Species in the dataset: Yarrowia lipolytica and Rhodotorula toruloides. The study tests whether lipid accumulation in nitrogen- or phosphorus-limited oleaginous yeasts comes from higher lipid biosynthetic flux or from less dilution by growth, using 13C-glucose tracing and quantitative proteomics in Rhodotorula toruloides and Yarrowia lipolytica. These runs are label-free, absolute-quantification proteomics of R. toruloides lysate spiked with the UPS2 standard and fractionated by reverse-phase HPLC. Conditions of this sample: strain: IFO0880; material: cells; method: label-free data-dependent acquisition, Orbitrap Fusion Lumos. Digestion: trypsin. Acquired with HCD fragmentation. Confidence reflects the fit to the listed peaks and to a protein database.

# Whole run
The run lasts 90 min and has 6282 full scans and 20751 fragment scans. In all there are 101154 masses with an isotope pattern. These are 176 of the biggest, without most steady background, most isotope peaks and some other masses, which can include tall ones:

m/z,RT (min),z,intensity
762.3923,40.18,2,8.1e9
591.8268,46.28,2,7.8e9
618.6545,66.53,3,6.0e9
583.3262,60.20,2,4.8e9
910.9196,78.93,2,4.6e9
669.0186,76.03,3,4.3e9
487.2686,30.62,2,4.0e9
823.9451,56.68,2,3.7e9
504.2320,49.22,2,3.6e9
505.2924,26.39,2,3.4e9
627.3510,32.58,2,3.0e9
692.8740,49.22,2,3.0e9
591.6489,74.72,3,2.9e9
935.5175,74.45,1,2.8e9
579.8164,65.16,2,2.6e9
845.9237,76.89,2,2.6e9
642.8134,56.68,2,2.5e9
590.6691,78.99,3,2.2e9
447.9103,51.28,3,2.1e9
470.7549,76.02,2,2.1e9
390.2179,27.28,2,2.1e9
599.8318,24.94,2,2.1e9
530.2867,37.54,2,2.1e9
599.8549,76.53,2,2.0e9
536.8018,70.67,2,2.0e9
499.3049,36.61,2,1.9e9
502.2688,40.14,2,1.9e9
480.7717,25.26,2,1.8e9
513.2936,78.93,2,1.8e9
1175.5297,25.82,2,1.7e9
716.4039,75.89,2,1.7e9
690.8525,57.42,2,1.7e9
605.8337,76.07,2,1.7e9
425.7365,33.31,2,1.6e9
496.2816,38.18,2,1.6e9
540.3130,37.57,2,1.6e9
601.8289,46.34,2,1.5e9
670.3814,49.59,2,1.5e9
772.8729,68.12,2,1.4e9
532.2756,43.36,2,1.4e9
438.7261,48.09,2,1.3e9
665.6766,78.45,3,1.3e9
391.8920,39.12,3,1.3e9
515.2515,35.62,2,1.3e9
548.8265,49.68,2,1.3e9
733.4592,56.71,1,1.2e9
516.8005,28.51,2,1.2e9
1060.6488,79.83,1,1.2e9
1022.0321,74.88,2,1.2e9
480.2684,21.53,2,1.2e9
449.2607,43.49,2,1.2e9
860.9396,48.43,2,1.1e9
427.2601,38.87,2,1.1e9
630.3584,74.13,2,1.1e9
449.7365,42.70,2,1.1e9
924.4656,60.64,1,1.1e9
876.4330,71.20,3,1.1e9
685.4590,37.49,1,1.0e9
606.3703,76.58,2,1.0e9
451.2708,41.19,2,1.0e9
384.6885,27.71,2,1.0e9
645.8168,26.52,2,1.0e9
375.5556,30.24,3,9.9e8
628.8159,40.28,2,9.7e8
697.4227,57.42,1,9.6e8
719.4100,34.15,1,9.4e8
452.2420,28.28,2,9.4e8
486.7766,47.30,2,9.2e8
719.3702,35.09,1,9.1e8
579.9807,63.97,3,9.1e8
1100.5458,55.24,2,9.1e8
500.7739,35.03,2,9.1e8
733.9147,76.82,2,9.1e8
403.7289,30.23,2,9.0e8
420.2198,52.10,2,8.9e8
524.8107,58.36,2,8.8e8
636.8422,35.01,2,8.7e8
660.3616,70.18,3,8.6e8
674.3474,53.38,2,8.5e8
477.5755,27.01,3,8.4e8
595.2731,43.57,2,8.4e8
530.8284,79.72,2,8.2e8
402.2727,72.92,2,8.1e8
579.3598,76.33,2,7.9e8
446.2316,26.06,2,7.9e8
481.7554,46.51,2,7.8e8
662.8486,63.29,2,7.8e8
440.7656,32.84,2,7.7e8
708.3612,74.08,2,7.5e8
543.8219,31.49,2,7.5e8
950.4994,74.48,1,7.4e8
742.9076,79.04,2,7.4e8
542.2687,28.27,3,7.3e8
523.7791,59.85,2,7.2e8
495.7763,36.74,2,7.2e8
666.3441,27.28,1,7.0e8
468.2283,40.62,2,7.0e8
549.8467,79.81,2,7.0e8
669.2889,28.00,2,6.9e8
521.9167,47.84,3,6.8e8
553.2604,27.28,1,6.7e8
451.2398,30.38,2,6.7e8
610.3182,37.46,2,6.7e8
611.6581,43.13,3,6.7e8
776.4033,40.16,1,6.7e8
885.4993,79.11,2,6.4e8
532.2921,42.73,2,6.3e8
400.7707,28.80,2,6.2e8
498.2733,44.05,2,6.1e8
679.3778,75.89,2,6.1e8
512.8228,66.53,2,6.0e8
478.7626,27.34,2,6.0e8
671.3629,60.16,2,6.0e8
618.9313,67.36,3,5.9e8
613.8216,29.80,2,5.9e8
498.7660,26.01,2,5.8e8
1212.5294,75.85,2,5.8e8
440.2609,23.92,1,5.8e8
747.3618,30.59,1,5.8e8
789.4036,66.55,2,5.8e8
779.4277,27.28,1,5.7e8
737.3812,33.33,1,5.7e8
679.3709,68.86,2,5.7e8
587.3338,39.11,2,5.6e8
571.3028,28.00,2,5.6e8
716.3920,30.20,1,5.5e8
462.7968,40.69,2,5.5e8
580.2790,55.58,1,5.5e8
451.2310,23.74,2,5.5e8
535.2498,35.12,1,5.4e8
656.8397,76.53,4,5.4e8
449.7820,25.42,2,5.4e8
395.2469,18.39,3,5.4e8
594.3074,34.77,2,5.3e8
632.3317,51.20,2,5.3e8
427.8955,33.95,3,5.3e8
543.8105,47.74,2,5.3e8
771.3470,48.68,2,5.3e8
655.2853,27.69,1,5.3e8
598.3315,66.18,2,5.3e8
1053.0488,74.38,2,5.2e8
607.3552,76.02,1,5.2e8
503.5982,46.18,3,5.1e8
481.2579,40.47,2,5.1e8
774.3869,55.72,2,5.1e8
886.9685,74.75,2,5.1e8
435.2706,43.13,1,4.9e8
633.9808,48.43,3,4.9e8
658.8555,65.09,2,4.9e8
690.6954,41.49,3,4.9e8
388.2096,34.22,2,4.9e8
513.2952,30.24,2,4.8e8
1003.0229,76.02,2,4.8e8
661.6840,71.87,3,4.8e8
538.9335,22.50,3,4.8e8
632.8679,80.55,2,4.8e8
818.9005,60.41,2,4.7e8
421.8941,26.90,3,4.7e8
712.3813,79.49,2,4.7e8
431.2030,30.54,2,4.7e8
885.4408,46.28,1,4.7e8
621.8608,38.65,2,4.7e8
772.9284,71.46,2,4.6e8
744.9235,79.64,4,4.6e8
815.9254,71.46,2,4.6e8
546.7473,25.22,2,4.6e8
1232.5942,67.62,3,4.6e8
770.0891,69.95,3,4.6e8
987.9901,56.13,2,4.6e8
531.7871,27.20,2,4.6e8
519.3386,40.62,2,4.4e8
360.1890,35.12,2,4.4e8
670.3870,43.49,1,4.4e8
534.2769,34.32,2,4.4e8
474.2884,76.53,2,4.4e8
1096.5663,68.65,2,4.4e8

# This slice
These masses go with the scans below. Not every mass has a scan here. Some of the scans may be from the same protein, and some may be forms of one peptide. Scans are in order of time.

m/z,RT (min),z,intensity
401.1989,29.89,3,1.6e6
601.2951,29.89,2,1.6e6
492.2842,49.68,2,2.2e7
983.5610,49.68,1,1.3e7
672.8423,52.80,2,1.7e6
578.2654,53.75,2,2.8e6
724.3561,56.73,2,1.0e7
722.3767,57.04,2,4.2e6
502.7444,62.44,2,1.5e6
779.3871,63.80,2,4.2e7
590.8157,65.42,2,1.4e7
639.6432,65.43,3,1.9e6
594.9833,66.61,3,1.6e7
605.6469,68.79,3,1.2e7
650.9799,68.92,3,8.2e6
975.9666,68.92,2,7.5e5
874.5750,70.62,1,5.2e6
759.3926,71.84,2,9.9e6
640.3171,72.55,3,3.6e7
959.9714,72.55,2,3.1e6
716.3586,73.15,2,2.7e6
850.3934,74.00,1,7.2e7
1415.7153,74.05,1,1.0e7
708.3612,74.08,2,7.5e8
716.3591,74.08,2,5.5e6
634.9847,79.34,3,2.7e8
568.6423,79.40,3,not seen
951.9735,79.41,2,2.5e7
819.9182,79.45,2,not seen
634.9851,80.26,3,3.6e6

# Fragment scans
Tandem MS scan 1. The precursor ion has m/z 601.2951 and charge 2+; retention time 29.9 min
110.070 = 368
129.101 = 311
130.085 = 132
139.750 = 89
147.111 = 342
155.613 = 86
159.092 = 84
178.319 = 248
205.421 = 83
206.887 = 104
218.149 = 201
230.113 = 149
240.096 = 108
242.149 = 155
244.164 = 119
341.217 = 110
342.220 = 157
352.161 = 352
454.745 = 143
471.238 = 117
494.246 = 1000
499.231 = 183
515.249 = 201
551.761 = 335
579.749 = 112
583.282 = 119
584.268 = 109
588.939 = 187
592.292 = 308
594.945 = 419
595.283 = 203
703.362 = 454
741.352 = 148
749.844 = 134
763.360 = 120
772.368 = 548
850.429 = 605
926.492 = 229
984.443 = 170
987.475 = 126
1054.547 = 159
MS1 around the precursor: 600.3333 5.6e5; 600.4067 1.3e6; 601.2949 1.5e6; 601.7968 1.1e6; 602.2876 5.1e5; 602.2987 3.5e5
Leading candidate: VDHFLENEAK (high, 99%)
Protein: 6-phosphogluconate dehydrogenase, decarboxylating (AAT19DRAFT_15167, A0A2T0A6H7)
Identified fragments: y1 (147.11); y2 (218.15); y6 (703.36); y7 (850.43); y8 (987.48); y8^2 (494.25); y9^2 (551.76); b3 (352.16); b4 (499.23); b6 (741.35); b8 (984.44); y1-18 (129.10); y1-17 (130.09); prec-18^2 (592.29); Imm-H (110.07)

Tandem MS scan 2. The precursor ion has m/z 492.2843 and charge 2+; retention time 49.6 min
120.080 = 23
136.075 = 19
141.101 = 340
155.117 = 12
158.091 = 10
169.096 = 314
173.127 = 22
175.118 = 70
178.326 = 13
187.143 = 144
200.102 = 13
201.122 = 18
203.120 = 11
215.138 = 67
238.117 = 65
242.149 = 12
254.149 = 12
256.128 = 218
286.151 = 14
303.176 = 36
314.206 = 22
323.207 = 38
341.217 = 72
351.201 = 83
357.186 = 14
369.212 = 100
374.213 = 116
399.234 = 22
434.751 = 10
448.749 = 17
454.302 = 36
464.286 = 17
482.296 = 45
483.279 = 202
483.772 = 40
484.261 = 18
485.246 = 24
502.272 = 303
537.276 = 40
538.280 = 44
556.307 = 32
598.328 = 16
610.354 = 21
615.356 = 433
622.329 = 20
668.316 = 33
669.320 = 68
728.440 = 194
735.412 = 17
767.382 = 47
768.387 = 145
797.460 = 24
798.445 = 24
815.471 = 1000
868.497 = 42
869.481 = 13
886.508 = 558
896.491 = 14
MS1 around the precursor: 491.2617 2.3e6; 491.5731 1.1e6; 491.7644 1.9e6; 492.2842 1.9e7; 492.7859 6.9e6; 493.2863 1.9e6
Leading candidate: PASLLQAQR (high, 99%)
Protein: 6-phosphogluconate dehydrogenase, decarboxylating (AAT19DRAFT_15167, A0A2T0A6H7)
Identified fragments: y1 (175.12); y2 (303.18); y3 (374.21); y4 (502.27); y5 (615.36); y6 (728.44); y7 (815.47); y8 (886.51); b2 (169.10); b3 (256.13); b4 (369.21); b5 (482.30); b6 (610.35); y1-17 (158.09); y2-17 (286.15); y3-17 (357.19); y4-18 (484.26); y4-17 (485.25); y5-17 (598.33); y7-18 (797.46); y7-17 (798.45); y7-18^2 (399.23); y8-18 (868.50); y8-17 (869.48); y8-18^2 (434.75); b3-18 (238.12); b4-18 (351.20); b5-18 (464.29); a2 (141.10); a4 (341.22); a5 (454.30); prec-18^2 (483.28); prec-17^2 (483.77); int. SL-28 (173.13); int. QA (200.10); int. SL (201.12); int. LQ (242.15); int. SLL (314.21)

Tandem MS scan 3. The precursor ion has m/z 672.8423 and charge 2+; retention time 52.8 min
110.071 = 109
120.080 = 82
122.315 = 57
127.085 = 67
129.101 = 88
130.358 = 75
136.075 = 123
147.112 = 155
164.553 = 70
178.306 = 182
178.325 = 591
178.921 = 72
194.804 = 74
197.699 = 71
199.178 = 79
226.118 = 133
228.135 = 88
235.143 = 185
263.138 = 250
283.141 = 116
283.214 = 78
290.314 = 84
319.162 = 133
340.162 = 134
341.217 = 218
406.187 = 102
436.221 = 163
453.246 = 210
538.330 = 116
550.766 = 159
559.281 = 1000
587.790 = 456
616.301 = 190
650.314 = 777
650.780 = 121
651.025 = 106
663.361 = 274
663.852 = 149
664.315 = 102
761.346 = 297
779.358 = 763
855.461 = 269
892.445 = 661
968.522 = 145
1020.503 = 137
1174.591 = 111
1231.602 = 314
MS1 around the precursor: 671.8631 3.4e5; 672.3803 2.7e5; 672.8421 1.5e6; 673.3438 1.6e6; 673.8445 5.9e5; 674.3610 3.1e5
Leading candidate: IGGPQIEPFSGDK (high, 99%)
Protein: 6-phosphogluconate dehydrogenase, decarboxylating (AAT19DRAFT_15167, A0A2T0A6H7)
Identified fragments: y1 (147.11); y3 (319.16); y6 (650.31); y7 (779.36); y8 (892.45); y9 (1020.50); y10^2 (559.28); y11 (1174.59); y11^2 (587.79); y12 (1231.60); y12^2 (616.30); b3 (228.14); b5 (453.25); y1-18 (129.10); y7-18 (761.35); y10-17^2 (550.77); b5-17 (436.22); int. PQ (226.12); int. GPQ (283.14); int. GGPQ (340.16); Imm-F (120.08)

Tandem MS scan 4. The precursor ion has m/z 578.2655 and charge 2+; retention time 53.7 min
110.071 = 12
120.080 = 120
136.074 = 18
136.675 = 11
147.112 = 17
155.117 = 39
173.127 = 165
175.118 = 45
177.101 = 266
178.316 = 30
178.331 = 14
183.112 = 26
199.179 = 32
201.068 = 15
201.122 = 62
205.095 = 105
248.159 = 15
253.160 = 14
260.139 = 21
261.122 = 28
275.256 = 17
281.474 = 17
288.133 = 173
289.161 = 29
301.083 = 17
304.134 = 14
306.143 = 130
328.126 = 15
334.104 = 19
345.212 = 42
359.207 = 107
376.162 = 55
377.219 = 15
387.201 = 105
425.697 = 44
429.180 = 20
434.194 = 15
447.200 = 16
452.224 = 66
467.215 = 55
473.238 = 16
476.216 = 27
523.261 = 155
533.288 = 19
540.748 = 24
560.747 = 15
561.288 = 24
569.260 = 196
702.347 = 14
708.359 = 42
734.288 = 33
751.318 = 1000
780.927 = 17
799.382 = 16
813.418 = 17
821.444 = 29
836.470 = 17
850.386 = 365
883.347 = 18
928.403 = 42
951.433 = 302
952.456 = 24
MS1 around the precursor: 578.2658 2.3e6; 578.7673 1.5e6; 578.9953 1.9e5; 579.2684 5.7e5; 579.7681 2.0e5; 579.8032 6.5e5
Leading candidate: GFTVC[+125.0477]AYNR (high, 99%)
Protein: 6-phosphogluconate dehydrogenase, decarboxylating (AAT19DRAFT_15167, A0A2T0A6H7)
Identified fragments: y1 (175.12); y2 (289.16); y3 (452.22); y4 (523.26); y5 (751.32); y5^2 (376.16); y6 (850.39); y6^2 (425.70); y7 (951.43); y7^2 (476.22); b2 (205.10); b3 (306.14); y5-17 (734.29); y7-18^2 (467.22); y8-18^2 (540.75); b3-18 (288.13); b4-18 (387.20); a2 (177.10); prec-18^2 (569.26); int. TV-28 (173.13); int. TV-18 (183.11); int. TV (201.12); int. TVC[+125.0477] (429.18); Imm-F (120.08); Imm-Y (136.07)

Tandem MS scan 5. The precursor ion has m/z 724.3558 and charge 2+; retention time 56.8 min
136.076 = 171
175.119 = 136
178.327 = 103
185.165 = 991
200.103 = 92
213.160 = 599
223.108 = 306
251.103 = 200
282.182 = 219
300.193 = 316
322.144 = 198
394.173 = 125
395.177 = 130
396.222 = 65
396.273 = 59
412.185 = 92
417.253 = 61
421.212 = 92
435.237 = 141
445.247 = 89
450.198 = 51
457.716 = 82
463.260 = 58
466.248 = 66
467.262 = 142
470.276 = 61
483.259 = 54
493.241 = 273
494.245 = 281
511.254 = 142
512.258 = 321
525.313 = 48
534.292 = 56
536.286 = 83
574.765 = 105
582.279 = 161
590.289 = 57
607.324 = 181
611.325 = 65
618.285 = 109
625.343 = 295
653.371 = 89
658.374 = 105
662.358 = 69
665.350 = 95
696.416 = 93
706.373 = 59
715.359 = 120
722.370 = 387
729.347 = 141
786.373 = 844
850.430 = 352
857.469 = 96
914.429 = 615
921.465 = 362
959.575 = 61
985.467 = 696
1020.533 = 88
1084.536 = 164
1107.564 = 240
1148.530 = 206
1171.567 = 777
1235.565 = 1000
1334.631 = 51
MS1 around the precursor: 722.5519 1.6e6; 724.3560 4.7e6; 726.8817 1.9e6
Leading candidate: IVSYAQGFM[+15.9949]LM[+15.9949]R (high, 99%)
Protein: 6-phosphogluconate dehydrogenase, decarboxylating (AAT19DRAFT_15167, A0A2T0A6H7)
Identified fragments: y1 (175.12); y3 (435.24); y4 (582.28); y5 (729.35); y6 (786.37); y7 (914.43); y7^2 (457.72); y8 (985.47); y8^2 (493.24); y9 (1148.53); y9^2 (574.77); y10 (1235.57); y10^2 (618.29); y11 (1334.63); b2 (213.16); b3 (300.19); b4 (463.26); b5 (534.29); b6 (662.36); y5-64 (665.35); y6-64 (722.37); y7-64 (850.43); y8-64 (921.47); y9-64 (1084.54); y10-64 (1171.57); b3-18 (282.18); b4-18 (445.25); a2 (185.17); prec-18^2 (715.36); int. AQ (200.10); int. SY-28 (223.11); int. SY (251.10); int. SYA (322.14); int. VSYA (421.21); int. SYAQ (450.20); Imm-Y (136.08)

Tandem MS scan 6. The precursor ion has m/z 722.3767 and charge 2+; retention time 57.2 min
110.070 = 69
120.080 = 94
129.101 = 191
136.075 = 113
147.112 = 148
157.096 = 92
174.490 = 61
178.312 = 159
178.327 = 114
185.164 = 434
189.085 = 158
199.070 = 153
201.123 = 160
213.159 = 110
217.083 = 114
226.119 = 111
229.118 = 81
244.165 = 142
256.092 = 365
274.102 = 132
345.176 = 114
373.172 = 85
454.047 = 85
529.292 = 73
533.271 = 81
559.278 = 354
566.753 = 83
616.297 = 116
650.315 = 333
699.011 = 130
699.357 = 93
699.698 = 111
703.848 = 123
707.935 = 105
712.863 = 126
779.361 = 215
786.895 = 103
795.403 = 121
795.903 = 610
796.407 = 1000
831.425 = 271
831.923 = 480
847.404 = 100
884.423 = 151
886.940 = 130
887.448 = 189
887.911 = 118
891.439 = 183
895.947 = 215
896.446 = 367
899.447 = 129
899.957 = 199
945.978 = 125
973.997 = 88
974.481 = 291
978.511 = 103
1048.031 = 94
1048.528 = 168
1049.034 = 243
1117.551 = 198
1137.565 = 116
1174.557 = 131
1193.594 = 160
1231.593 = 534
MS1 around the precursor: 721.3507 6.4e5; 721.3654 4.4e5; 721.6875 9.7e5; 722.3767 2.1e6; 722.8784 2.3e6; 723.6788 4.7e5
Compared with scan 3, the neutral mass is about 99.07 Da heavier. The peaks in common include scan 3's y1, y6, y7, y10^2, y12 and y12^2.
Leading candidate: VIGGPQIEPFSGDK (fairly high, 90%)
Protein: 6-phosphogluconate dehydrogenase, decarboxylating (AAT19DRAFT_15167, A0A2T0A6H7)
Identified fragments: y1 (147.11); y6 (650.32); y7 (779.36); y10 (1117.55); y10^2 (559.28); y11 (1174.56); y12 (1231.59); y12^2 (616.30); b2 (213.16); y1-18 (129.10); a2 (185.16); Imm-F (120.08)

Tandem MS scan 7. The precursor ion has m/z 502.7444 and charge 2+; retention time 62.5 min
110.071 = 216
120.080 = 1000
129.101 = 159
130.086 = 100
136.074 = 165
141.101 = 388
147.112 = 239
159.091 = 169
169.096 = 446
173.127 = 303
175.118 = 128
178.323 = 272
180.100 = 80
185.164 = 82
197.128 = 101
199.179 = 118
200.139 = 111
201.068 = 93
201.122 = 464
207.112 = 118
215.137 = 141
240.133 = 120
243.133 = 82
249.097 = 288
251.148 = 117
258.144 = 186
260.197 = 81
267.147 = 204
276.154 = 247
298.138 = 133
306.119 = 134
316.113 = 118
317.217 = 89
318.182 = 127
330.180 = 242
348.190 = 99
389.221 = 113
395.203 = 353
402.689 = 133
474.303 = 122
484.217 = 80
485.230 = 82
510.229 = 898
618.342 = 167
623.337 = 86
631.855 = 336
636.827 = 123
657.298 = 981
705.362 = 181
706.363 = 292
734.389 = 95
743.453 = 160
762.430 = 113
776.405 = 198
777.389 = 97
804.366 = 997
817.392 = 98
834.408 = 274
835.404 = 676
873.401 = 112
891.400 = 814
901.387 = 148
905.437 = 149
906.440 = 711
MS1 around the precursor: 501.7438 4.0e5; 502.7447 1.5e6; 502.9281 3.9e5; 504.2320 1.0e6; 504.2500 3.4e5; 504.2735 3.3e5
Leading candidate: LSFFDGYR (high, 99%)
Protein: 6-phosphogluconate dehydrogenase, decarboxylating (AAT19DRAFT_15167, A0A2T0A6H7)
Identified fragments: y1 (175.12); y3 (395.20); y4 (510.23); y5 (657.30); y6 (804.37); y6^2 (402.69); y7 (891.40); b2 (201.12); b3 (348.19); y7-18 (873.40); b3-18 (330.18); a2 (173.13); Imm-F (120.08); Imm-Y (136.07)

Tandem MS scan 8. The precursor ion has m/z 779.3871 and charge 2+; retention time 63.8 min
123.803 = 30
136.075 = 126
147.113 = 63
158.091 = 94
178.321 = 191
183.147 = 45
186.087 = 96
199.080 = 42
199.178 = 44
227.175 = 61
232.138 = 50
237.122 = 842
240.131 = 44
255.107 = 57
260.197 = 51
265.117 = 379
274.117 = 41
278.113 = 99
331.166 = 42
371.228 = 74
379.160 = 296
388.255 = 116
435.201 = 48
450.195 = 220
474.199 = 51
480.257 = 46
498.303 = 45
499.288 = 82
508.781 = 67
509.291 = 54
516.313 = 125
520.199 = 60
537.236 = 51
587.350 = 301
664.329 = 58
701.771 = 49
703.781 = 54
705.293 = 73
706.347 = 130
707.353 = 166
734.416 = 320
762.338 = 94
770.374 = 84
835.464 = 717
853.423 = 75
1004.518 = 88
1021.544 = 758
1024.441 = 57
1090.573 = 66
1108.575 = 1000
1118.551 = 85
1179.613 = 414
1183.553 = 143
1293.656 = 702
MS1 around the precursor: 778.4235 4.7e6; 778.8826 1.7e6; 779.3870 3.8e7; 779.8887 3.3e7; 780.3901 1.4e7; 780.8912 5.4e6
Leading candidate: TYNASWTFAQQLK (high, 99%)
Protein: DNA topoisomerase I (RHTO0S_06e06898g, A0A061B2D8)
Identified fragments: y1 (147.11); y2 (260.20); y3 (388.26); y4 (516.31); y5 (587.35); y6 (734.42); y7 (835.46); y8 (1021.54); y9 (1108.58); y10 (1179.61); y11 (1293.66); b2 (265.12); b3 (379.16); b4 (450.20); y3-17 (371.23); y4-18 (498.30); y4-17 (499.29); y8-17 (1004.52); y9-18 (1090.57); b5-17 (520.20); b6-18 (705.29); b9-18 (1024.44); a2 (237.12); int. NA-28 (158.09); int. NA (186.09); int. SW (274.12); int. YN (278.11); int. WTF (435.20); Imm-Y (136.08)

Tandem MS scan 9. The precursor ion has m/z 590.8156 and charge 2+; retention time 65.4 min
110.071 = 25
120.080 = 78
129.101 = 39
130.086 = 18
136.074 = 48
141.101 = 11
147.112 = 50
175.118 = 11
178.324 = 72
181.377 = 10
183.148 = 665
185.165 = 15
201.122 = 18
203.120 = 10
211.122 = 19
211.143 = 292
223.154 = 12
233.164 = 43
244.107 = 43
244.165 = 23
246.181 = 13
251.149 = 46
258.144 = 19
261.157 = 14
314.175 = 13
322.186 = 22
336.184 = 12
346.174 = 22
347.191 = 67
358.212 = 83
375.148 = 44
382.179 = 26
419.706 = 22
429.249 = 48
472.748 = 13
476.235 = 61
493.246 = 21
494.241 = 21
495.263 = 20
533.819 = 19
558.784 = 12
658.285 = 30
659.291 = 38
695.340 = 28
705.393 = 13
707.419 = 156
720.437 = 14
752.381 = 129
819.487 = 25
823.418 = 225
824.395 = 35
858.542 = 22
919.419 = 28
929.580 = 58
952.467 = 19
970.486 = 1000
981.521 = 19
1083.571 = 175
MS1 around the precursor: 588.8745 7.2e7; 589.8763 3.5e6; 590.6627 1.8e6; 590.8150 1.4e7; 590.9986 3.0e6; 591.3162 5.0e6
Leading candidate: PIFAYLEAEK (high, 99%)
Protein: DNA topoisomerase I (RHTO0S_06e06898g, A0A061B2D8)
Identified fragments: y1 (147.11); y3 (347.19); y4 (476.24); y6 (752.38); y7 (823.42); y8 (970.49); y9 (1083.57); b2 (211.14); b3 (358.21); b4 (429.25); b6 (705.39); y1-18 (129.10); y1-17 (130.09); y2-18 (258.14); y8-18 (952.47); a2 (183.15); int. IF-28 (233.16); int. IF (261.16); Imm-F (120.08); Imm-Y (136.07)

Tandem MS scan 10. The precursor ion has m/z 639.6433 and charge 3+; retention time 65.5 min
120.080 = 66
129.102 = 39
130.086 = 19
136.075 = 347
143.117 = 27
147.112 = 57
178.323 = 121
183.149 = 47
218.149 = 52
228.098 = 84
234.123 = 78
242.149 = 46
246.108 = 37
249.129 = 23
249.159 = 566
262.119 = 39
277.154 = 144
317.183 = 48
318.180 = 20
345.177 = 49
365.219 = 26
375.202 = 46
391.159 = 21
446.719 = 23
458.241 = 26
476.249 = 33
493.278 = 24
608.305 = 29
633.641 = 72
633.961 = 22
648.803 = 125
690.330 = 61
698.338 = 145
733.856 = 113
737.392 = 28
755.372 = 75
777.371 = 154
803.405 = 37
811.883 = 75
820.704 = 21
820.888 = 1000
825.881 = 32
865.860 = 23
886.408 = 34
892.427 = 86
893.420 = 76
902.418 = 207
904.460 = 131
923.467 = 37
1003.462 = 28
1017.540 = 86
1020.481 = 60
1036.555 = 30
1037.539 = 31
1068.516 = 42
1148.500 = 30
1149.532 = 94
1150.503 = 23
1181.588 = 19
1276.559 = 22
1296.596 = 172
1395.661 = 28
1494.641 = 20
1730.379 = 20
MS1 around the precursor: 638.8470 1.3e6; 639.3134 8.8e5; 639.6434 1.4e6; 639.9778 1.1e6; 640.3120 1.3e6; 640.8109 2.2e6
Leading candidate: LYSSAVFEQHFDQFAK (high, 99%)
Protein: RNA helicase (FGENESH: predicted gene_5.173, A0A0K3CDU6)
Identified fragments: y1 (147.11); y2 (218.15); y3 (365.22); y4 (493.28); y5 (608.31); y6 (755.37); y7 (892.43); y7^2 (446.72); y8 (1020.48); y9 (1149.53); y10 (1296.60); y10^2 (648.80); y11 (1395.66); y11^2 (698.34); y12^2 (733.86); y13^2 (777.37); y14^2 (820.89); y15^2 (902.42); b2 (277.15); y1-18 (129.10); y1-17 (130.09); y4-17 (476.25); y8-17 (1003.46); y14-18^2 (811.88); y15-18^2 (893.42); a2 (249.16); prec-18^3 (633.64); prec-17^3 (633.96); int. SSA-18 (228.10); int. SSA (246.11); int. AVF (318.18); int. SSAV (345.18); int. FDQ (391.16); Imm-F (120.08); Imm-Y (136.08)

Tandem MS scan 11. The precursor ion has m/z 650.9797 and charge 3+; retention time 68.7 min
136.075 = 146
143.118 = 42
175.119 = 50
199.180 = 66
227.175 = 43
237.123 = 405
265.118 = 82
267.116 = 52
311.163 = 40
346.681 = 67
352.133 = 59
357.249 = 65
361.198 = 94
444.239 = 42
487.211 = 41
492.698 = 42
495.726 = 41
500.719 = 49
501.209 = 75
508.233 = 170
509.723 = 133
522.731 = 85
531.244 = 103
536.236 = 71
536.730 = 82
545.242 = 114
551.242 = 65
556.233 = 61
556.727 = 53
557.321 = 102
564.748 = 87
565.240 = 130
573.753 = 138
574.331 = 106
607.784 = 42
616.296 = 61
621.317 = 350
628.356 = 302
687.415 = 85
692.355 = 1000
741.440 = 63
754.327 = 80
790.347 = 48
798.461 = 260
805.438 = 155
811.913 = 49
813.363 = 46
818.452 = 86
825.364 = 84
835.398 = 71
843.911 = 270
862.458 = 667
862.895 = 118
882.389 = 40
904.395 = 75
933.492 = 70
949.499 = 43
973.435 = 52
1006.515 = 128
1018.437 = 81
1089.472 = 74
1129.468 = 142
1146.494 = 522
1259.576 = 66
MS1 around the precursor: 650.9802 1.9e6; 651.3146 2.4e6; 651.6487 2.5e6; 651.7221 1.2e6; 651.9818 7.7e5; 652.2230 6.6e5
Leading candidate: TYGW[+31.9898]HLNNAGIALM[+15.9949]WR (fairly high, 85%)
Protein: 6-phosphogluconate dehydrogenase, decarboxylating (AAT19DRAFT_15167, A0A2T0A6H7)
Identified fragments: y1 (175.12); y2 (361.20); y3 (508.23); y4 (621.32); y4^2 (311.16); y5 (692.36); y5^2 (346.68); y6 (805.44); y7 (862.46); y8 (933.49); y14^2 (843.91); b2 (265.12); b6 (790.35); b7 (904.40); b8 (1018.44); b8^2 (509.72); b9 (1089.47); b9^2 (545.24); b10 (1146.49); b10^2 (573.75); b11 (1259.58); y4-64 (557.32); y5-64 (628.36); y6-64 (741.44); y7-64 (798.46); y14-64^2 (811.91); y14-17^2 (835.40); b8-18^2 (500.72); b8-17^2 (501.21); b9-18^2 (536.24); b9-17^2 (536.73); b10-17 (1129.47); b10-18^2 (564.75); b10-17^2 (565.24); a2 (237.12); Imm-Y (136.08)

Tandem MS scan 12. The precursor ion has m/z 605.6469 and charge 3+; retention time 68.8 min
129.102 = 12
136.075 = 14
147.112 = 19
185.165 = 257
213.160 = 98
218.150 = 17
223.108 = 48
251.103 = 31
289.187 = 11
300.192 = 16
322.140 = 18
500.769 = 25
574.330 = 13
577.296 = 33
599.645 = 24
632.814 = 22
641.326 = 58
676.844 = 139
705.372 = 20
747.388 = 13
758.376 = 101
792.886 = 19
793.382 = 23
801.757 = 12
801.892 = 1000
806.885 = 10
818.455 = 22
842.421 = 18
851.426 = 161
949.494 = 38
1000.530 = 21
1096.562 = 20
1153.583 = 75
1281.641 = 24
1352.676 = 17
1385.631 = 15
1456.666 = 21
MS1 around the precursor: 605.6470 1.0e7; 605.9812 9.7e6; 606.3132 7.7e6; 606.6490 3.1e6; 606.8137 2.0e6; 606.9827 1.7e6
Relative to scan 5, the neutral mass is about 367.22 Da heavier. The peaks in common include scan 5's b2 and b3. Shifted by that mass, divided by the ion's charge: scan 5's y4 to 949.49 (y8 here), y5 to 1096.56 (y9 here), y6 to 1153.58 (y10 here), y7 to 1281.64 (y11 here), y7^2 to 641.33 (y11^2 here).
Leading candidate: IVSYAQGFMLMREAAK (high, 99%)
Protein: 6-phosphogluconate dehydrogenase, decarboxylating (AAT19DRAFT_15167, A0A2T0A6H7)
Identified fragments: y1 (147.11); y2 (218.15); y3 (289.19); y5 (574.33); y6 (705.37); y7 (818.46); y8 (949.49); y9 (1096.56); y10 (1153.58); y10^2 (577.30); y11 (1281.64); y11^2 (641.33); y12 (1352.68); y12^2 (676.84); y13^2 (758.38); y14^2 (801.89); y15^2 (851.43); b2 (213.16); b3 (300.19); y1-18 (129.10); y11-17^2 (632.81); y14-18^2 (792.89); y14-17^2 (793.38); y15-18^2 (842.42); a2 (185.17); prec-18^3 (599.65); int. SY-28 (223.11); int. SY (251.10); int. SYA (322.14); Imm-Y (136.08)

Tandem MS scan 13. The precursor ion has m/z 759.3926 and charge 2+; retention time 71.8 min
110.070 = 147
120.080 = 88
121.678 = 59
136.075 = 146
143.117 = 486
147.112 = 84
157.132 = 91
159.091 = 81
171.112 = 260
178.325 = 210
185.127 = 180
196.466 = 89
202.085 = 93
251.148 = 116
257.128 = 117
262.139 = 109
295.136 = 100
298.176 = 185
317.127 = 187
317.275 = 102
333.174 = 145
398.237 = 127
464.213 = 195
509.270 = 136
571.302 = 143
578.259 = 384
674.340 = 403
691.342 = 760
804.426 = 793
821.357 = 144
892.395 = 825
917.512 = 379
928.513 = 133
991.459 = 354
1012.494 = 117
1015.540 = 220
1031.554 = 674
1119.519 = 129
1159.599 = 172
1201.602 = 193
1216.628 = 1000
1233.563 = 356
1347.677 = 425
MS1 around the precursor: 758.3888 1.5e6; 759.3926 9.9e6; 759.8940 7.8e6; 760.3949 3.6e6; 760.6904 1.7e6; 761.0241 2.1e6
Leading candidate: AVMGQNLILNMADK (high, 99%)
Protein: 6-phosphogluconate dehydrogenase, decarboxylating (AAT19DRAFT_15167, A0A2T0A6H7)
Identified fragments: y1 (147.11); y2 (262.14); y3 (333.17); y4 (464.21); y5 (578.26); y6 (691.34); y7 (804.43); y8 (917.51); y9 (1031.55); y10 (1159.60); y11 (1216.63); y12 (1347.68); y12^2 (674.34); b2 (171.11); y10-18^2 (571.30); a2 (143.12); int. MGQ (317.13)

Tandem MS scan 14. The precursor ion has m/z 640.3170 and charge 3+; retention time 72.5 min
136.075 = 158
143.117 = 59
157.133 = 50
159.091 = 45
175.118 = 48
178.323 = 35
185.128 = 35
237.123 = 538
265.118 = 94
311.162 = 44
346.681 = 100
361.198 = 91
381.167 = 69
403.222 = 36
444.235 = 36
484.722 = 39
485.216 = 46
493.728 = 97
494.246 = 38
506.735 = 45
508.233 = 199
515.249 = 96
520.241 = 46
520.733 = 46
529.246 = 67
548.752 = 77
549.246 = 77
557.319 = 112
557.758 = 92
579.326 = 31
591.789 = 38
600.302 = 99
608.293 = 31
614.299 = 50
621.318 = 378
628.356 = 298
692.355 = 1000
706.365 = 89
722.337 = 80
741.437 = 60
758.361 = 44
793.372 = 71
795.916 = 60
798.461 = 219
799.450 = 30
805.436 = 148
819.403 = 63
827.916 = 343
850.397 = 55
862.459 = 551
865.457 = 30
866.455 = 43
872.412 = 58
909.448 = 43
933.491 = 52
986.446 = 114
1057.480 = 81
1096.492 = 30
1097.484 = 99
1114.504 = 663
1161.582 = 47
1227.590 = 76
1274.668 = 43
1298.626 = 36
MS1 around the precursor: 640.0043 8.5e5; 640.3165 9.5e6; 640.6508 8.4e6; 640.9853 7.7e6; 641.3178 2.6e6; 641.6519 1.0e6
Relative to scan 11, the neutral mass is about 31.99 Da lighter. Recurring here: scan 11's y3, y4, y4^2, y5, y5^2, y6, y7 and y8. Moved by the same mass, divided by the ion's charge: scan 11's b6 to 758.36, b7 to 872.41, b8 to 986.45, b8^2 to 493.73, b9 to 1057.48.
Leading candidate: TYGWHLNNAGIALM[+15.9949]WR (high, 99%)
Protein: 6-phosphogluconate dehydrogenase, decarboxylating (AAT19DRAFT_15167, A0A2T0A6H7)
Identified fragments: y1 (175.12); y2 (361.20); y3 (508.23); y4 (621.32); y4^2 (311.16); y5 (692.36); y5^2 (346.68); y6 (805.44); y6^2 (403.22); y7 (862.46); y8 (933.49); y10 (1161.58); y11 (1274.67); y14^2 (827.92); y15^2 (909.45); b2 (265.12); b6 (758.36); b7 (872.41); b8 (986.45); b8^2 (493.73); b9 (1057.48); b9^2 (529.25); b10 (1114.50); b10^2 (557.76); b11 (1227.59); b11^2 (614.30); b12 (1298.63); b13^2 (706.37); y3-64 (444.24); y4-64 (557.32); y5-64 (628.36); y6-64 (741.44); y7-64 (798.46); y14-64^2 (795.92); y14-17^2 (819.40); b8-18^2 (484.72); b8-17^2 (485.22); b9-18^2 (520.24); b9-17^2 (520.73); b10-18 (1096.49); b10-17 (1097.48); b10-18^2 (548.75); b10-17^2 (549.25); a2 (237.12); int. IA-28 (157.13); int. IA (185.13); int. GWH (381.17); Imm-Y (136.08); Imm-W (159.09)

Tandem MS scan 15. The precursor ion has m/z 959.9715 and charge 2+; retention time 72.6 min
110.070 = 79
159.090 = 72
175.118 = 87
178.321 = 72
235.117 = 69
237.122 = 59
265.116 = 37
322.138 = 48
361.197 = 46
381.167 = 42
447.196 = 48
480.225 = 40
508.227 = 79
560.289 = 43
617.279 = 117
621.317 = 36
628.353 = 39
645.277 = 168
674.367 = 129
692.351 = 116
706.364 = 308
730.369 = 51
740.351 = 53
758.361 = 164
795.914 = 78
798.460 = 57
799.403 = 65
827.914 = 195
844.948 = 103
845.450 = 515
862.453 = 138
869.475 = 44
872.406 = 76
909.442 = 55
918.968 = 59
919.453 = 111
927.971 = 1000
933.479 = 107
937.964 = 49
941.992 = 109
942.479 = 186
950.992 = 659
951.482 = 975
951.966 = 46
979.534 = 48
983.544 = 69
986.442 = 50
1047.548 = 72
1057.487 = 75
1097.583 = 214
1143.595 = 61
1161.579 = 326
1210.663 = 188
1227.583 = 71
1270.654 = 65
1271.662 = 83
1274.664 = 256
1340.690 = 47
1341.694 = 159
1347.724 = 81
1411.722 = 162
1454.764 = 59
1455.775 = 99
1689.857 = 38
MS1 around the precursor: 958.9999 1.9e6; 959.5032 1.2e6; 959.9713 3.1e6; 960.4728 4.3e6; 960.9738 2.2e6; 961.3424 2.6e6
Same neutral mass as scan 14, at another charge and at about the same time. The peaks in common include scan 14's y4, y5, y7, y8, y10, y11, y14^2 and y15^2.
Leading candidate: TYGWHLNNAGIALM[+15.9949]WR (high, 99%)
Protein: 6-phosphogluconate dehydrogenase, decarboxylating (AAT19DRAFT_15167, A0A2T0A6H7)
Identified fragments: y1 (175.12); y2 (361.20); y4 (621.32); y5 (692.35); y7 (862.45); y8 (933.48); y9 (1047.55); y10 (1161.58); y11 (1274.66); y13^2 (799.40); y14^2 (827.91); y15^2 (909.44); b2 (265.12); b3 (322.14); b5 (645.28); b6 (758.36); b7 (872.41); b8 (986.44); b9 (1057.49); b11 (1227.58); b13 (1411.72); b13^2 (706.36); y5-64 (628.35); y7-64 (798.46); y9-64 (983.54); y10-64 (1097.58); y11-64 (1210.66); y12-64 (1347.72); y14-64^2 (795.91); b6-18 (740.35); a2 (237.12); a5 (617.28); a6 (730.37); prec-64^2 (927.97); int. GWH (381.17); Imm-H (110.07); Imm-W (159.09)

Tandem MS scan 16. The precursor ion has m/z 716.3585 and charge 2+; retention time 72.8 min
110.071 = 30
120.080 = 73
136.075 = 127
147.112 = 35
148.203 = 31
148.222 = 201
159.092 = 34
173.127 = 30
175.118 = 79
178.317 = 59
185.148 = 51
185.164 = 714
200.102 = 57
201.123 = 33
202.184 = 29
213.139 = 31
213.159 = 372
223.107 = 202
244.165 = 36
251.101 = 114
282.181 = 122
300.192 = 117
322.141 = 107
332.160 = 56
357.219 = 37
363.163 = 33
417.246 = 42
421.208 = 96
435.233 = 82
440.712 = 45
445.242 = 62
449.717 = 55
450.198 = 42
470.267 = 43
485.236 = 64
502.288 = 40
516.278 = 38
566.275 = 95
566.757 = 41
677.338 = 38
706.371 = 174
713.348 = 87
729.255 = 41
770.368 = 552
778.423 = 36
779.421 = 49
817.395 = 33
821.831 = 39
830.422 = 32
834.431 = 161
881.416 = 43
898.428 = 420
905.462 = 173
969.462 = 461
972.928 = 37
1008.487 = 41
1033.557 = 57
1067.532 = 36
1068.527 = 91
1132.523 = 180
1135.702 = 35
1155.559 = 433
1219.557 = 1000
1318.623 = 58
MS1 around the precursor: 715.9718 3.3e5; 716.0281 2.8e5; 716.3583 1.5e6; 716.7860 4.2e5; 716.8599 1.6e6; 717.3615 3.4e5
Compared with scan 5, this peptide measures about 15.99 Da lighter. Recurring here: scan 5's b2, b3, y1 and y3. Moved by the same mass, divided by the ion's charge: scan 5's y4 to 566.28, y5 to 713.35, y6 to 770.37, y7 to 898.43, y7^2 to 449.72.
Leading candidate: IVSYAQGFMLM[+15.9949]R (fairly high, 90%) or IVSYAQGFM[+15.9949]LMR (very low, 5%)
Too few site-determining ions to place the modification firmly.
Protein: 6-phosphogluconate dehydrogenase, decarboxylating (AAT19DRAFT_15167, A0A2T0A6H7)
Identified fragments, taking the likeliest candidate: y1 (175.12); y3 (435.23); y4 (566.28); y5 (713.35); y6 (770.37); y7 (898.43); y7^2 (449.72); y8 (969.46); y8^2 (485.24); y9 (1132.52); y9^2 (566.76); y10 (1219.56); y11 (1318.62); b2 (213.16); b3 (300.19); y6-64 (706.37); y7-64 (834.43); y8-64 (905.46); y9-64 (1068.53); y10-64 (1155.56); b3-18 (282.18); b4-18 (445.24); b5-18 (516.28); a2 (185.16); int. AQ (200.10); int. SY-28 (223.11); int. SY (251.10); int. SYA (322.14); int. YAQ (363.16); int. VSYA (421.21); int. SYAQ (450.20); Imm-F (120.08); Imm-Y (136.08)

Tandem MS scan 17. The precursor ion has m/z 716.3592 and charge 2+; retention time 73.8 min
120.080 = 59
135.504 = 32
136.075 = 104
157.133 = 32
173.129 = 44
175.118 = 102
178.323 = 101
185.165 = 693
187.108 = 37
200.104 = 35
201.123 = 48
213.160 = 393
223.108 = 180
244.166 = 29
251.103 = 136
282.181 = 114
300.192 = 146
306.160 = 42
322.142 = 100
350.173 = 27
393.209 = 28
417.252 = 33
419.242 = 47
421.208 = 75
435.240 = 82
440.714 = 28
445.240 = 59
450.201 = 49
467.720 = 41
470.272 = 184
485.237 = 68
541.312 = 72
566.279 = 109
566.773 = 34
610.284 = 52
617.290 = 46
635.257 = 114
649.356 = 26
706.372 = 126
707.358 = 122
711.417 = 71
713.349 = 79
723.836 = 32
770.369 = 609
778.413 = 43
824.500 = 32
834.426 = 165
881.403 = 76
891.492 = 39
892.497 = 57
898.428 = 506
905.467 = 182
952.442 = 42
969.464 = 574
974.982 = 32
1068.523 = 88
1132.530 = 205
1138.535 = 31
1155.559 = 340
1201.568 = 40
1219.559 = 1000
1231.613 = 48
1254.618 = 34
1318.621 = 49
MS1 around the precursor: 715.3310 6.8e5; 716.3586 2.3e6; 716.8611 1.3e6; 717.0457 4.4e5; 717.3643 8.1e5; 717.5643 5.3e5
The same precursor as scan 16. A modification may sit on another residue here, which would move the fragments between the two sites. The peaks in common include that scan's y5, y6, y7, y8, y8^2, y9, y10 and y11.
Leading candidate: IVSYAQGFM[+15.9949]LMR (fairly high, 95%) or IVSYAQGFMLM[+15.9949]R (very low, 5%)
Too few site-determining ions to place the modification firmly.
Protein: 6-phosphogluconate dehydrogenase, decarboxylating (AAT19DRAFT_15167, A0A2T0A6H7)
Identified fragments, taking the likeliest candidate: y1 (175.12); y2 (306.16); y3 (419.24); y4 (566.28); y5 (713.35); y6 (770.37); y7 (898.43); y8 (969.46); y8^2 (485.24); y9 (1132.53); y9^2 (566.77); y10 (1219.56); y10^2 (610.28); y11 (1318.62); b2 (213.16); b3 (300.19); y6-64 (706.37); y7-64 (834.43); y7-17 (881.40); y8-64 (905.47); y8-17 (952.44); y9-64 (1068.52); y10-64 (1155.56); b3-18 (282.18); b4-18 (445.24); a2 (185.17); prec-18^2 (707.36); int. VS (187.11); int. AQ (200.10); int. SY-28 (223.11); int. SY (251.10); int. SYA (322.14); int. VSY (350.17); int. VSYA (421.21); int. SYAQ (450.20); Imm-F (120.08); Imm-Y (136.08)
Looks chimeric with: SIMEM[+15.9949]LGLAPPTR, charge 2, m/z 716.37; its peaks: b2 (201.12); y4 (470.27); y5 (541.31); y7 (711.42); y8 (824.50); y11 (1231.61)

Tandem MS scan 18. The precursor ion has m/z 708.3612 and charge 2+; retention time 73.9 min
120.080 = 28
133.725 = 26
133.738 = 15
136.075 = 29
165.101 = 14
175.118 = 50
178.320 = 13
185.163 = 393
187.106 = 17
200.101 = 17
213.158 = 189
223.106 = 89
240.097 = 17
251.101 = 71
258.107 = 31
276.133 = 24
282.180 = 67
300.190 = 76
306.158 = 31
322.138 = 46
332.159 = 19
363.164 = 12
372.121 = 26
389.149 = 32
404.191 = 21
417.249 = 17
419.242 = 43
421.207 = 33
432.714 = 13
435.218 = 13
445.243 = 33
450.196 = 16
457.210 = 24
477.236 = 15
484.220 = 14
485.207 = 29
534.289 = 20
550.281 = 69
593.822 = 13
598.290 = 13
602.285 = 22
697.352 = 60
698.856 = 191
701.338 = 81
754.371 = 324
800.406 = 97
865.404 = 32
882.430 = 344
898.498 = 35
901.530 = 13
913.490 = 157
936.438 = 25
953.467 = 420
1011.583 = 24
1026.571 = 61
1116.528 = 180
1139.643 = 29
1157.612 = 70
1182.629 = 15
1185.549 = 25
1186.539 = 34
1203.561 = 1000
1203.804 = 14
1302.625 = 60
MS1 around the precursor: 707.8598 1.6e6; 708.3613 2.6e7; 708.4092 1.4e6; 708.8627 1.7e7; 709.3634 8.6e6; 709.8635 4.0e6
Relative to scan 16, this peptide measures about 15.99 Da lighter. The peaks in common include scan 16's b2, b3 and y1. Shifted by that mass: scan 16's y3 to 419.24, y4 to 550.28, y5 to 697.35, y6 to 754.37, y7 to 882.43.
Leading candidate: IVSYAQGFMLMR (high, 99%)
Protein: 6-phosphogluconate dehydrogenase, decarboxylating (AAT19DRAFT_15167, A0A2T0A6H7)
Identified fragments: y1 (175.12); y2 (306.16); y3 (419.24); y4 (550.28); y5 (697.35); y6 (754.37); y7 (882.43); y8 (953.47); y8^2 (477.24); y9 (1116.53); y10 (1203.56); y10^2 (602.29); y11 (1302.63); b2 (213.16); b3 (300.19); b5 (534.29); y7-17 (865.40); y8-17 (936.44); y10-18 (1185.55); y10-17 (1186.54); b3-18 (282.18); b4-18 (445.24); a2 (185.16); int. VS (187.11); int. AQ (200.10); int. SY-28 (223.11); int. SY (251.10); int. SYA (322.14); int. YAQ (363.16); int. AQGF (404.19); int. VSYA (421.21); int. SYAQ (450.20); Imm-F (120.08); Imm-Y (136.08)

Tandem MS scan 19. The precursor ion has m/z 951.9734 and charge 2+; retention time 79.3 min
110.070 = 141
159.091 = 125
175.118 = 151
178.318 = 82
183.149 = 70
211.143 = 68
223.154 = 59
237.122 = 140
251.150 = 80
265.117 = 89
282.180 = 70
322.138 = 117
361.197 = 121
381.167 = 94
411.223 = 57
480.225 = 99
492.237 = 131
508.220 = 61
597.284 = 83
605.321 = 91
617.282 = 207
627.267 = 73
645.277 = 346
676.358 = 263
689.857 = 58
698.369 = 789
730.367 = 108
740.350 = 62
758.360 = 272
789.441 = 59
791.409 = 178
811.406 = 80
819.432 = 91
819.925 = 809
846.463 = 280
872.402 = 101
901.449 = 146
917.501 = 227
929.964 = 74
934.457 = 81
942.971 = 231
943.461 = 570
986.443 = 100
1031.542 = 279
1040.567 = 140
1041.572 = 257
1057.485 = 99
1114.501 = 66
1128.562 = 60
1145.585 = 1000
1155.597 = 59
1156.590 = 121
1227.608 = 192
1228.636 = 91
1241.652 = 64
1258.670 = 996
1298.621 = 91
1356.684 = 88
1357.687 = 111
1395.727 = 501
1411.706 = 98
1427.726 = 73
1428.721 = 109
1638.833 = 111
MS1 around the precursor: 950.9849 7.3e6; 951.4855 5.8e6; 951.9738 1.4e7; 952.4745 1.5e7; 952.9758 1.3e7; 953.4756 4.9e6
Against scan 15, the neutral mass is about 16.00 Da lighter. Recurring here: that scan's b5, b6, b7, b8, b9, b13, y1 and y2. Shifted by that mass: scan 15's y4 to 605.32, y5 to 676.36, y7 to 846.46, y8 to 917.50, y9 to 1031.54.
Leading candidate: TYGWHLNNAGIALMWR (high, 99%)
Protein: 6-phosphogluconate dehydrogenase, decarboxylating (AAT19DRAFT_15167, A0A2T0A6H7)
Identified fragments: y1 (175.12); y2 (361.20); y3 (492.24); y4 (605.32); y5 (676.36); y6 (789.44); y7 (846.46); y8 (917.50); y9 (1031.54); y10 (1145.59); y11 (1258.67); y12 (1395.73); y12^2 (698.37); y13^2 (791.41); y14 (1638.83); y14^2 (819.93); y15^2 (901.45); b2 (265.12); b3 (322.14); b4 (508.22); b5 (645.28); b6 (758.36); b7 (872.40); b8 (986.44); b9 (1057.49); b10 (1114.50); b12 (1298.62); b13 (1411.71); y10-17 (1128.56); y11-17 (1241.65); y12-17^2 (689.86); y14-17^2 (811.41); b5-18 (627.27); b6-18 (740.35); a2 (237.12); a4 (480.23); a5 (617.28); a6 (730.37); prec-18^2 (942.97); prec-17^2 (943.46); int. HL-28 (223.15); int. HL (251.15); int. GWH (381.17); Imm-H (110.07); Imm-W (159.09)

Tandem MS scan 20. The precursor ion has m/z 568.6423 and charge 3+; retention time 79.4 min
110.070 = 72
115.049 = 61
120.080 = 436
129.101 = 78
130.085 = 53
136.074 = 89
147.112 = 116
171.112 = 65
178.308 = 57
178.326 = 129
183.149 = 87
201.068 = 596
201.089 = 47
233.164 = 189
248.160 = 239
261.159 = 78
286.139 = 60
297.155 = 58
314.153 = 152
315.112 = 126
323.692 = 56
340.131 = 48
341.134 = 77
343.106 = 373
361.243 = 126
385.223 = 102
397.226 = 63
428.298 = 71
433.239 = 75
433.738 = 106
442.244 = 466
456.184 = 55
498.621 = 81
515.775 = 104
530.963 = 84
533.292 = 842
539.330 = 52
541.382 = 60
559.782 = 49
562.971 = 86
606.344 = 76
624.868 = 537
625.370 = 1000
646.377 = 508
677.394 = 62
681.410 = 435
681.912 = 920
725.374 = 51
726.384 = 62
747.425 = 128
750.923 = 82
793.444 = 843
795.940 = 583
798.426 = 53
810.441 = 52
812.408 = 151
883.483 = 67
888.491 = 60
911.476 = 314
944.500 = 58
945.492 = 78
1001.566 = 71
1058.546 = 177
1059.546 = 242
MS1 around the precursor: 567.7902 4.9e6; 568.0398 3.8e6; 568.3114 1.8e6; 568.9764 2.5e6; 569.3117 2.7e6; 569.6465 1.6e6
Leading candidate: GGC[+125.0477]IIRSVFLGDITK (high, 99%)
Protein: 6-phosphogluconate dehydrogenase, decarboxylating (AAT19DRAFT_15167, A0A2T0A6H7)
Identified fragments: y1 (147.11); y2 (248.16); y3 (361.24); y5 (533.29); y6 (646.38); y6^2 (323.69); y7 (793.44); y7^2 (397.23); y11^2 (624.87); y12^2 (681.41); b2 (115.05); b3 (343.11); b6 (725.37); b7 (812.41); b8 (911.48); b9 (1058.55); y1-18 (129.10); y1-17 (130.09); a3 (315.11); a8 (883.48); prec-17^3 (562.97); int. LG (171.11); int. FL-28 (233.16); int. FL (261.16); int. LGD (286.14); Imm-F (120.08)

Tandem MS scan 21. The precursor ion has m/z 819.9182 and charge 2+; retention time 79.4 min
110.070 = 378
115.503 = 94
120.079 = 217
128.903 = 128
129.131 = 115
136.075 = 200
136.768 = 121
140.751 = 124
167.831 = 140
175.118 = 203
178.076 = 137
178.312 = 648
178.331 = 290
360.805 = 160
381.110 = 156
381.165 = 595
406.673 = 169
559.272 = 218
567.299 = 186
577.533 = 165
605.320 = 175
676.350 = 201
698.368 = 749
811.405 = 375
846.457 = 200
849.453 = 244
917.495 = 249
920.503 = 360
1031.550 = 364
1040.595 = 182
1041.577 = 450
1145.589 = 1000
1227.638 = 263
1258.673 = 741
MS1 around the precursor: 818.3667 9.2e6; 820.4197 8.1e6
Relative to scan 19, this peptide measures about 264.11 Da lighter. The peaks in common include that scan's y4, y5, y7, y8, y9, y10, y11 and y12^2. Moved by the same mass: that scan's b5 to 381.17 (b3 here).
Leading candidate: GWHLNNAGIALMWR (high, 99%)
Protein: 6-phosphogluconate dehydrogenase, decarboxylating (AAT19DRAFT_15167, A0A2T0A6H7)
Identified fragments: y1 (175.12); y4 (605.32); y5 (676.35); y7 (846.46); y8 (917.50); y9 (1031.55); y10 (1145.59); y11 (1258.67); y12^2 (698.37); b3 (381.17); prec-17^2 (811.41); Imm-H (110.07)

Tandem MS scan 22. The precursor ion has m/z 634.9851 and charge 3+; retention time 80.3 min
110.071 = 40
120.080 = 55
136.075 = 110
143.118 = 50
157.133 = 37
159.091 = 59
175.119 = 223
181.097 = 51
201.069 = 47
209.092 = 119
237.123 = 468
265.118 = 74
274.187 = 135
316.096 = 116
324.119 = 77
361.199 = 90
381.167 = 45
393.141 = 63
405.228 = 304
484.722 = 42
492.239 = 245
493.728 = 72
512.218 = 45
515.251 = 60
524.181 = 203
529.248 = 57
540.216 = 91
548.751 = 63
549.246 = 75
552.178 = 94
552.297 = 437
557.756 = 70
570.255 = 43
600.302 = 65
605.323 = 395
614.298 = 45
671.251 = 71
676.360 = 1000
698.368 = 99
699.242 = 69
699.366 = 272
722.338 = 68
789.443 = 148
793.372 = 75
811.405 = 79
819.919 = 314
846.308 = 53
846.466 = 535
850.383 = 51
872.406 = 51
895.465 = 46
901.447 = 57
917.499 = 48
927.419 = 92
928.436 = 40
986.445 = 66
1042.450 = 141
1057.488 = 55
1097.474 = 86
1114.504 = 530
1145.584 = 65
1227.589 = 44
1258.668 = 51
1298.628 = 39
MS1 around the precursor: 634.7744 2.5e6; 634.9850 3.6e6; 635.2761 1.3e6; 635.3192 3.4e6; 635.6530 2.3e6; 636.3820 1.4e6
The same neutral mass as scan 19, at another charge. The peaks in common include scan 19's y6, y7, y8, y10, y11, y12^2, y14^2 and y15^2.
Leading candidate: TYGWHLNNAGIALMWR (high, 99%)
Protein: 6-phosphogluconate dehydrogenase, decarboxylating (AAT19DRAFT_15167, A0A2T0A6H7)
Identified fragments: y1 (175.12); y2 (361.20); y3 (492.24); y4 (605.32); y5 (676.36); y6 (789.44); y7 (846.47); y8 (917.50); y10 (1145.58); y11 (1258.67); y12^2 (698.37); y14^2 (819.92); y15^2 (901.45); b2 (265.12); b7 (872.41); b8 (986.45); b8^2 (493.73); b9 (1057.49); b9^2 (529.25); b10 (1114.50); b10^2 (557.76); b11 (1227.59); b11^2 (614.30); b12 (1298.63); y14-17^2 (811.41); b8-18^2 (484.72); b10-17 (1097.47); b10-18^2 (548.75); b10-17^2 (549.25); a2 (237.12); int. GWH (381.17); Imm-H (110.07); Imm-Y (136.08); Imm-W (159.09)

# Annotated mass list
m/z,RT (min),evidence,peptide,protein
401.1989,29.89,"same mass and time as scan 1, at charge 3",VDHFLENEAK,"6-phosphogluconate dehydrogenase, decarboxylating (A0A2T0A6H7)"
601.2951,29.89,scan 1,VDHFLENEAK,"6-phosphogluconate dehydrogenase, decarboxylating (A0A2T0A6H7)"
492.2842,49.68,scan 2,PASLLQAQR,"6-phosphogluconate dehydrogenase, decarboxylating (A0A2T0A6H7)"
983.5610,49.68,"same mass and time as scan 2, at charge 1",PASLLQAQR,"6-phosphogluconate dehydrogenase, decarboxylating (A0A2T0A6H7)"
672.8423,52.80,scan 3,IGGPQIEPFSGDK,"6-phosphogluconate dehydrogenase, decarboxylating (A0A2T0A6H7)"
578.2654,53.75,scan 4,GFTVC[+125.0477]AYNR,"6-phosphogluconate dehydrogenase, decarboxylating (A0A2T0A6H7)"
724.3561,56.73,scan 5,IVSYAQGFM[+15.9949]LM[+15.9949]R,"6-phosphogluconate dehydrogenase, decarboxylating (A0A2T0A6H7)"
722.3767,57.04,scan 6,VIGGPQIEPFSGDK,"6-phosphogluconate dehydrogenase, decarboxylating (A0A2T0A6H7)"
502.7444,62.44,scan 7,LSFFDGYR,"6-phosphogluconate dehydrogenase, decarboxylating (A0A2T0A6H7)"
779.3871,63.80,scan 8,TYNASWTFAQQLK,DNA topoisomerase I (A0A061B2D8)
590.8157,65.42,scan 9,PIFAYLEAEK,DNA topoisomerase I (A0A061B2D8)
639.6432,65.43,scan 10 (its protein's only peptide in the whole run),LYSSAVFEQHFDQFAK,RNA helicase (A0A0K3CDU6) (rests on one peptide)
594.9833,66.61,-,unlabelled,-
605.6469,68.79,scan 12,IVSYAQGFMLMREAAK,"6-phosphogluconate dehydrogenase, decarboxylating (A0A2T0A6H7)"
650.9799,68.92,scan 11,TYGW[+31.9898]HLNNAGIALM[+15.9949]WR,"6-phosphogluconate dehydrogenase, decarboxylating (A0A2T0A6H7)"
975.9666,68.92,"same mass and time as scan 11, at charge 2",TYGW[+31.9898]HLNNAGIALM[+15.9949]WR,"6-phosphogluconate dehydrogenase, decarboxylating (A0A2T0A6H7)"
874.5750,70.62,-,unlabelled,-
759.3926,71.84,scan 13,AVMGQNLILNMADK,"6-phosphogluconate dehydrogenase, decarboxylating (A0A2T0A6H7)"
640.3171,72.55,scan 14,TYGWHLNNAGIALM[+15.9949]WR,"6-phosphogluconate dehydrogenase, decarboxylating (A0A2T0A6H7)"
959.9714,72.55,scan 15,TYGWHLNNAGIALM[+15.9949]WR,"6-phosphogluconate dehydrogenase, decarboxylating (A0A2T0A6H7)"
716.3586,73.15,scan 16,IVSYAQGFMLM[+15.9949]R (site uncertain),"6-phosphogluconate dehydrogenase, decarboxylating (A0A2T0A6H7)"
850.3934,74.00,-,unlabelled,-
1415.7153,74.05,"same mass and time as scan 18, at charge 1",IVSYAQGFMLMR,"6-phosphogluconate dehydrogenase, decarboxylating (A0A2T0A6H7)"
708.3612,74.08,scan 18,IVSYAQGFMLMR,"6-phosphogluconate dehydrogenase, decarboxylating (A0A2T0A6H7)"
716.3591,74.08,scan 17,IVSYAQGFM[+15.9949]LMR (site uncertain),"6-phosphogluconate dehydrogenase, decarboxylating (A0A2T0A6H7)"
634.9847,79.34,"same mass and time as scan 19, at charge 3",TYGWHLNNAGIALMWR,"6-phosphogluconate dehydrogenase, decarboxylating (A0A2T0A6H7)"
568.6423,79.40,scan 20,GGC[+125.0477]IIRSVFLGDITK,"6-phosphogluconate dehydrogenase, decarboxylating (A0A2T0A6H7)"
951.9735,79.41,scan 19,TYGWHLNNAGIALMWR,"6-phosphogluconate dehydrogenase, decarboxylating (A0A2T0A6H7)"
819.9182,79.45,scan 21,GWHLNNAGIALMWR,"6-phosphogluconate dehydrogenase, decarboxylating (A0A2T0A6H7)"
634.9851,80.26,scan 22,TYGWHLNNAGIALMWR,"6-phosphogluconate dehydrogenase, decarboxylating (A0A2T0A6H7)"

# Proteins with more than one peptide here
- Scans 1, 2, 3, 4, 5, 6, 7, 11, 12, 13, 14, 15, 16, 17, 18, 19, 20, 21 and 22: 12 peptides of 6-phosphogluconate dehydrogenase, decarboxylating (AAT19DRAFT_15167, A0A2T0A6H7). These scans cover residues 14-36, 41-50, 304-317, 333-379, 428-435 and 440-448 of its 491 residues.
- Scans 8 and 9: 2 peptides of DNA topoisomerase I (RHTO0S_06e06898g, A0A061B2D8). These scans cover residues 378-387 and 660-672 of its 907 residues.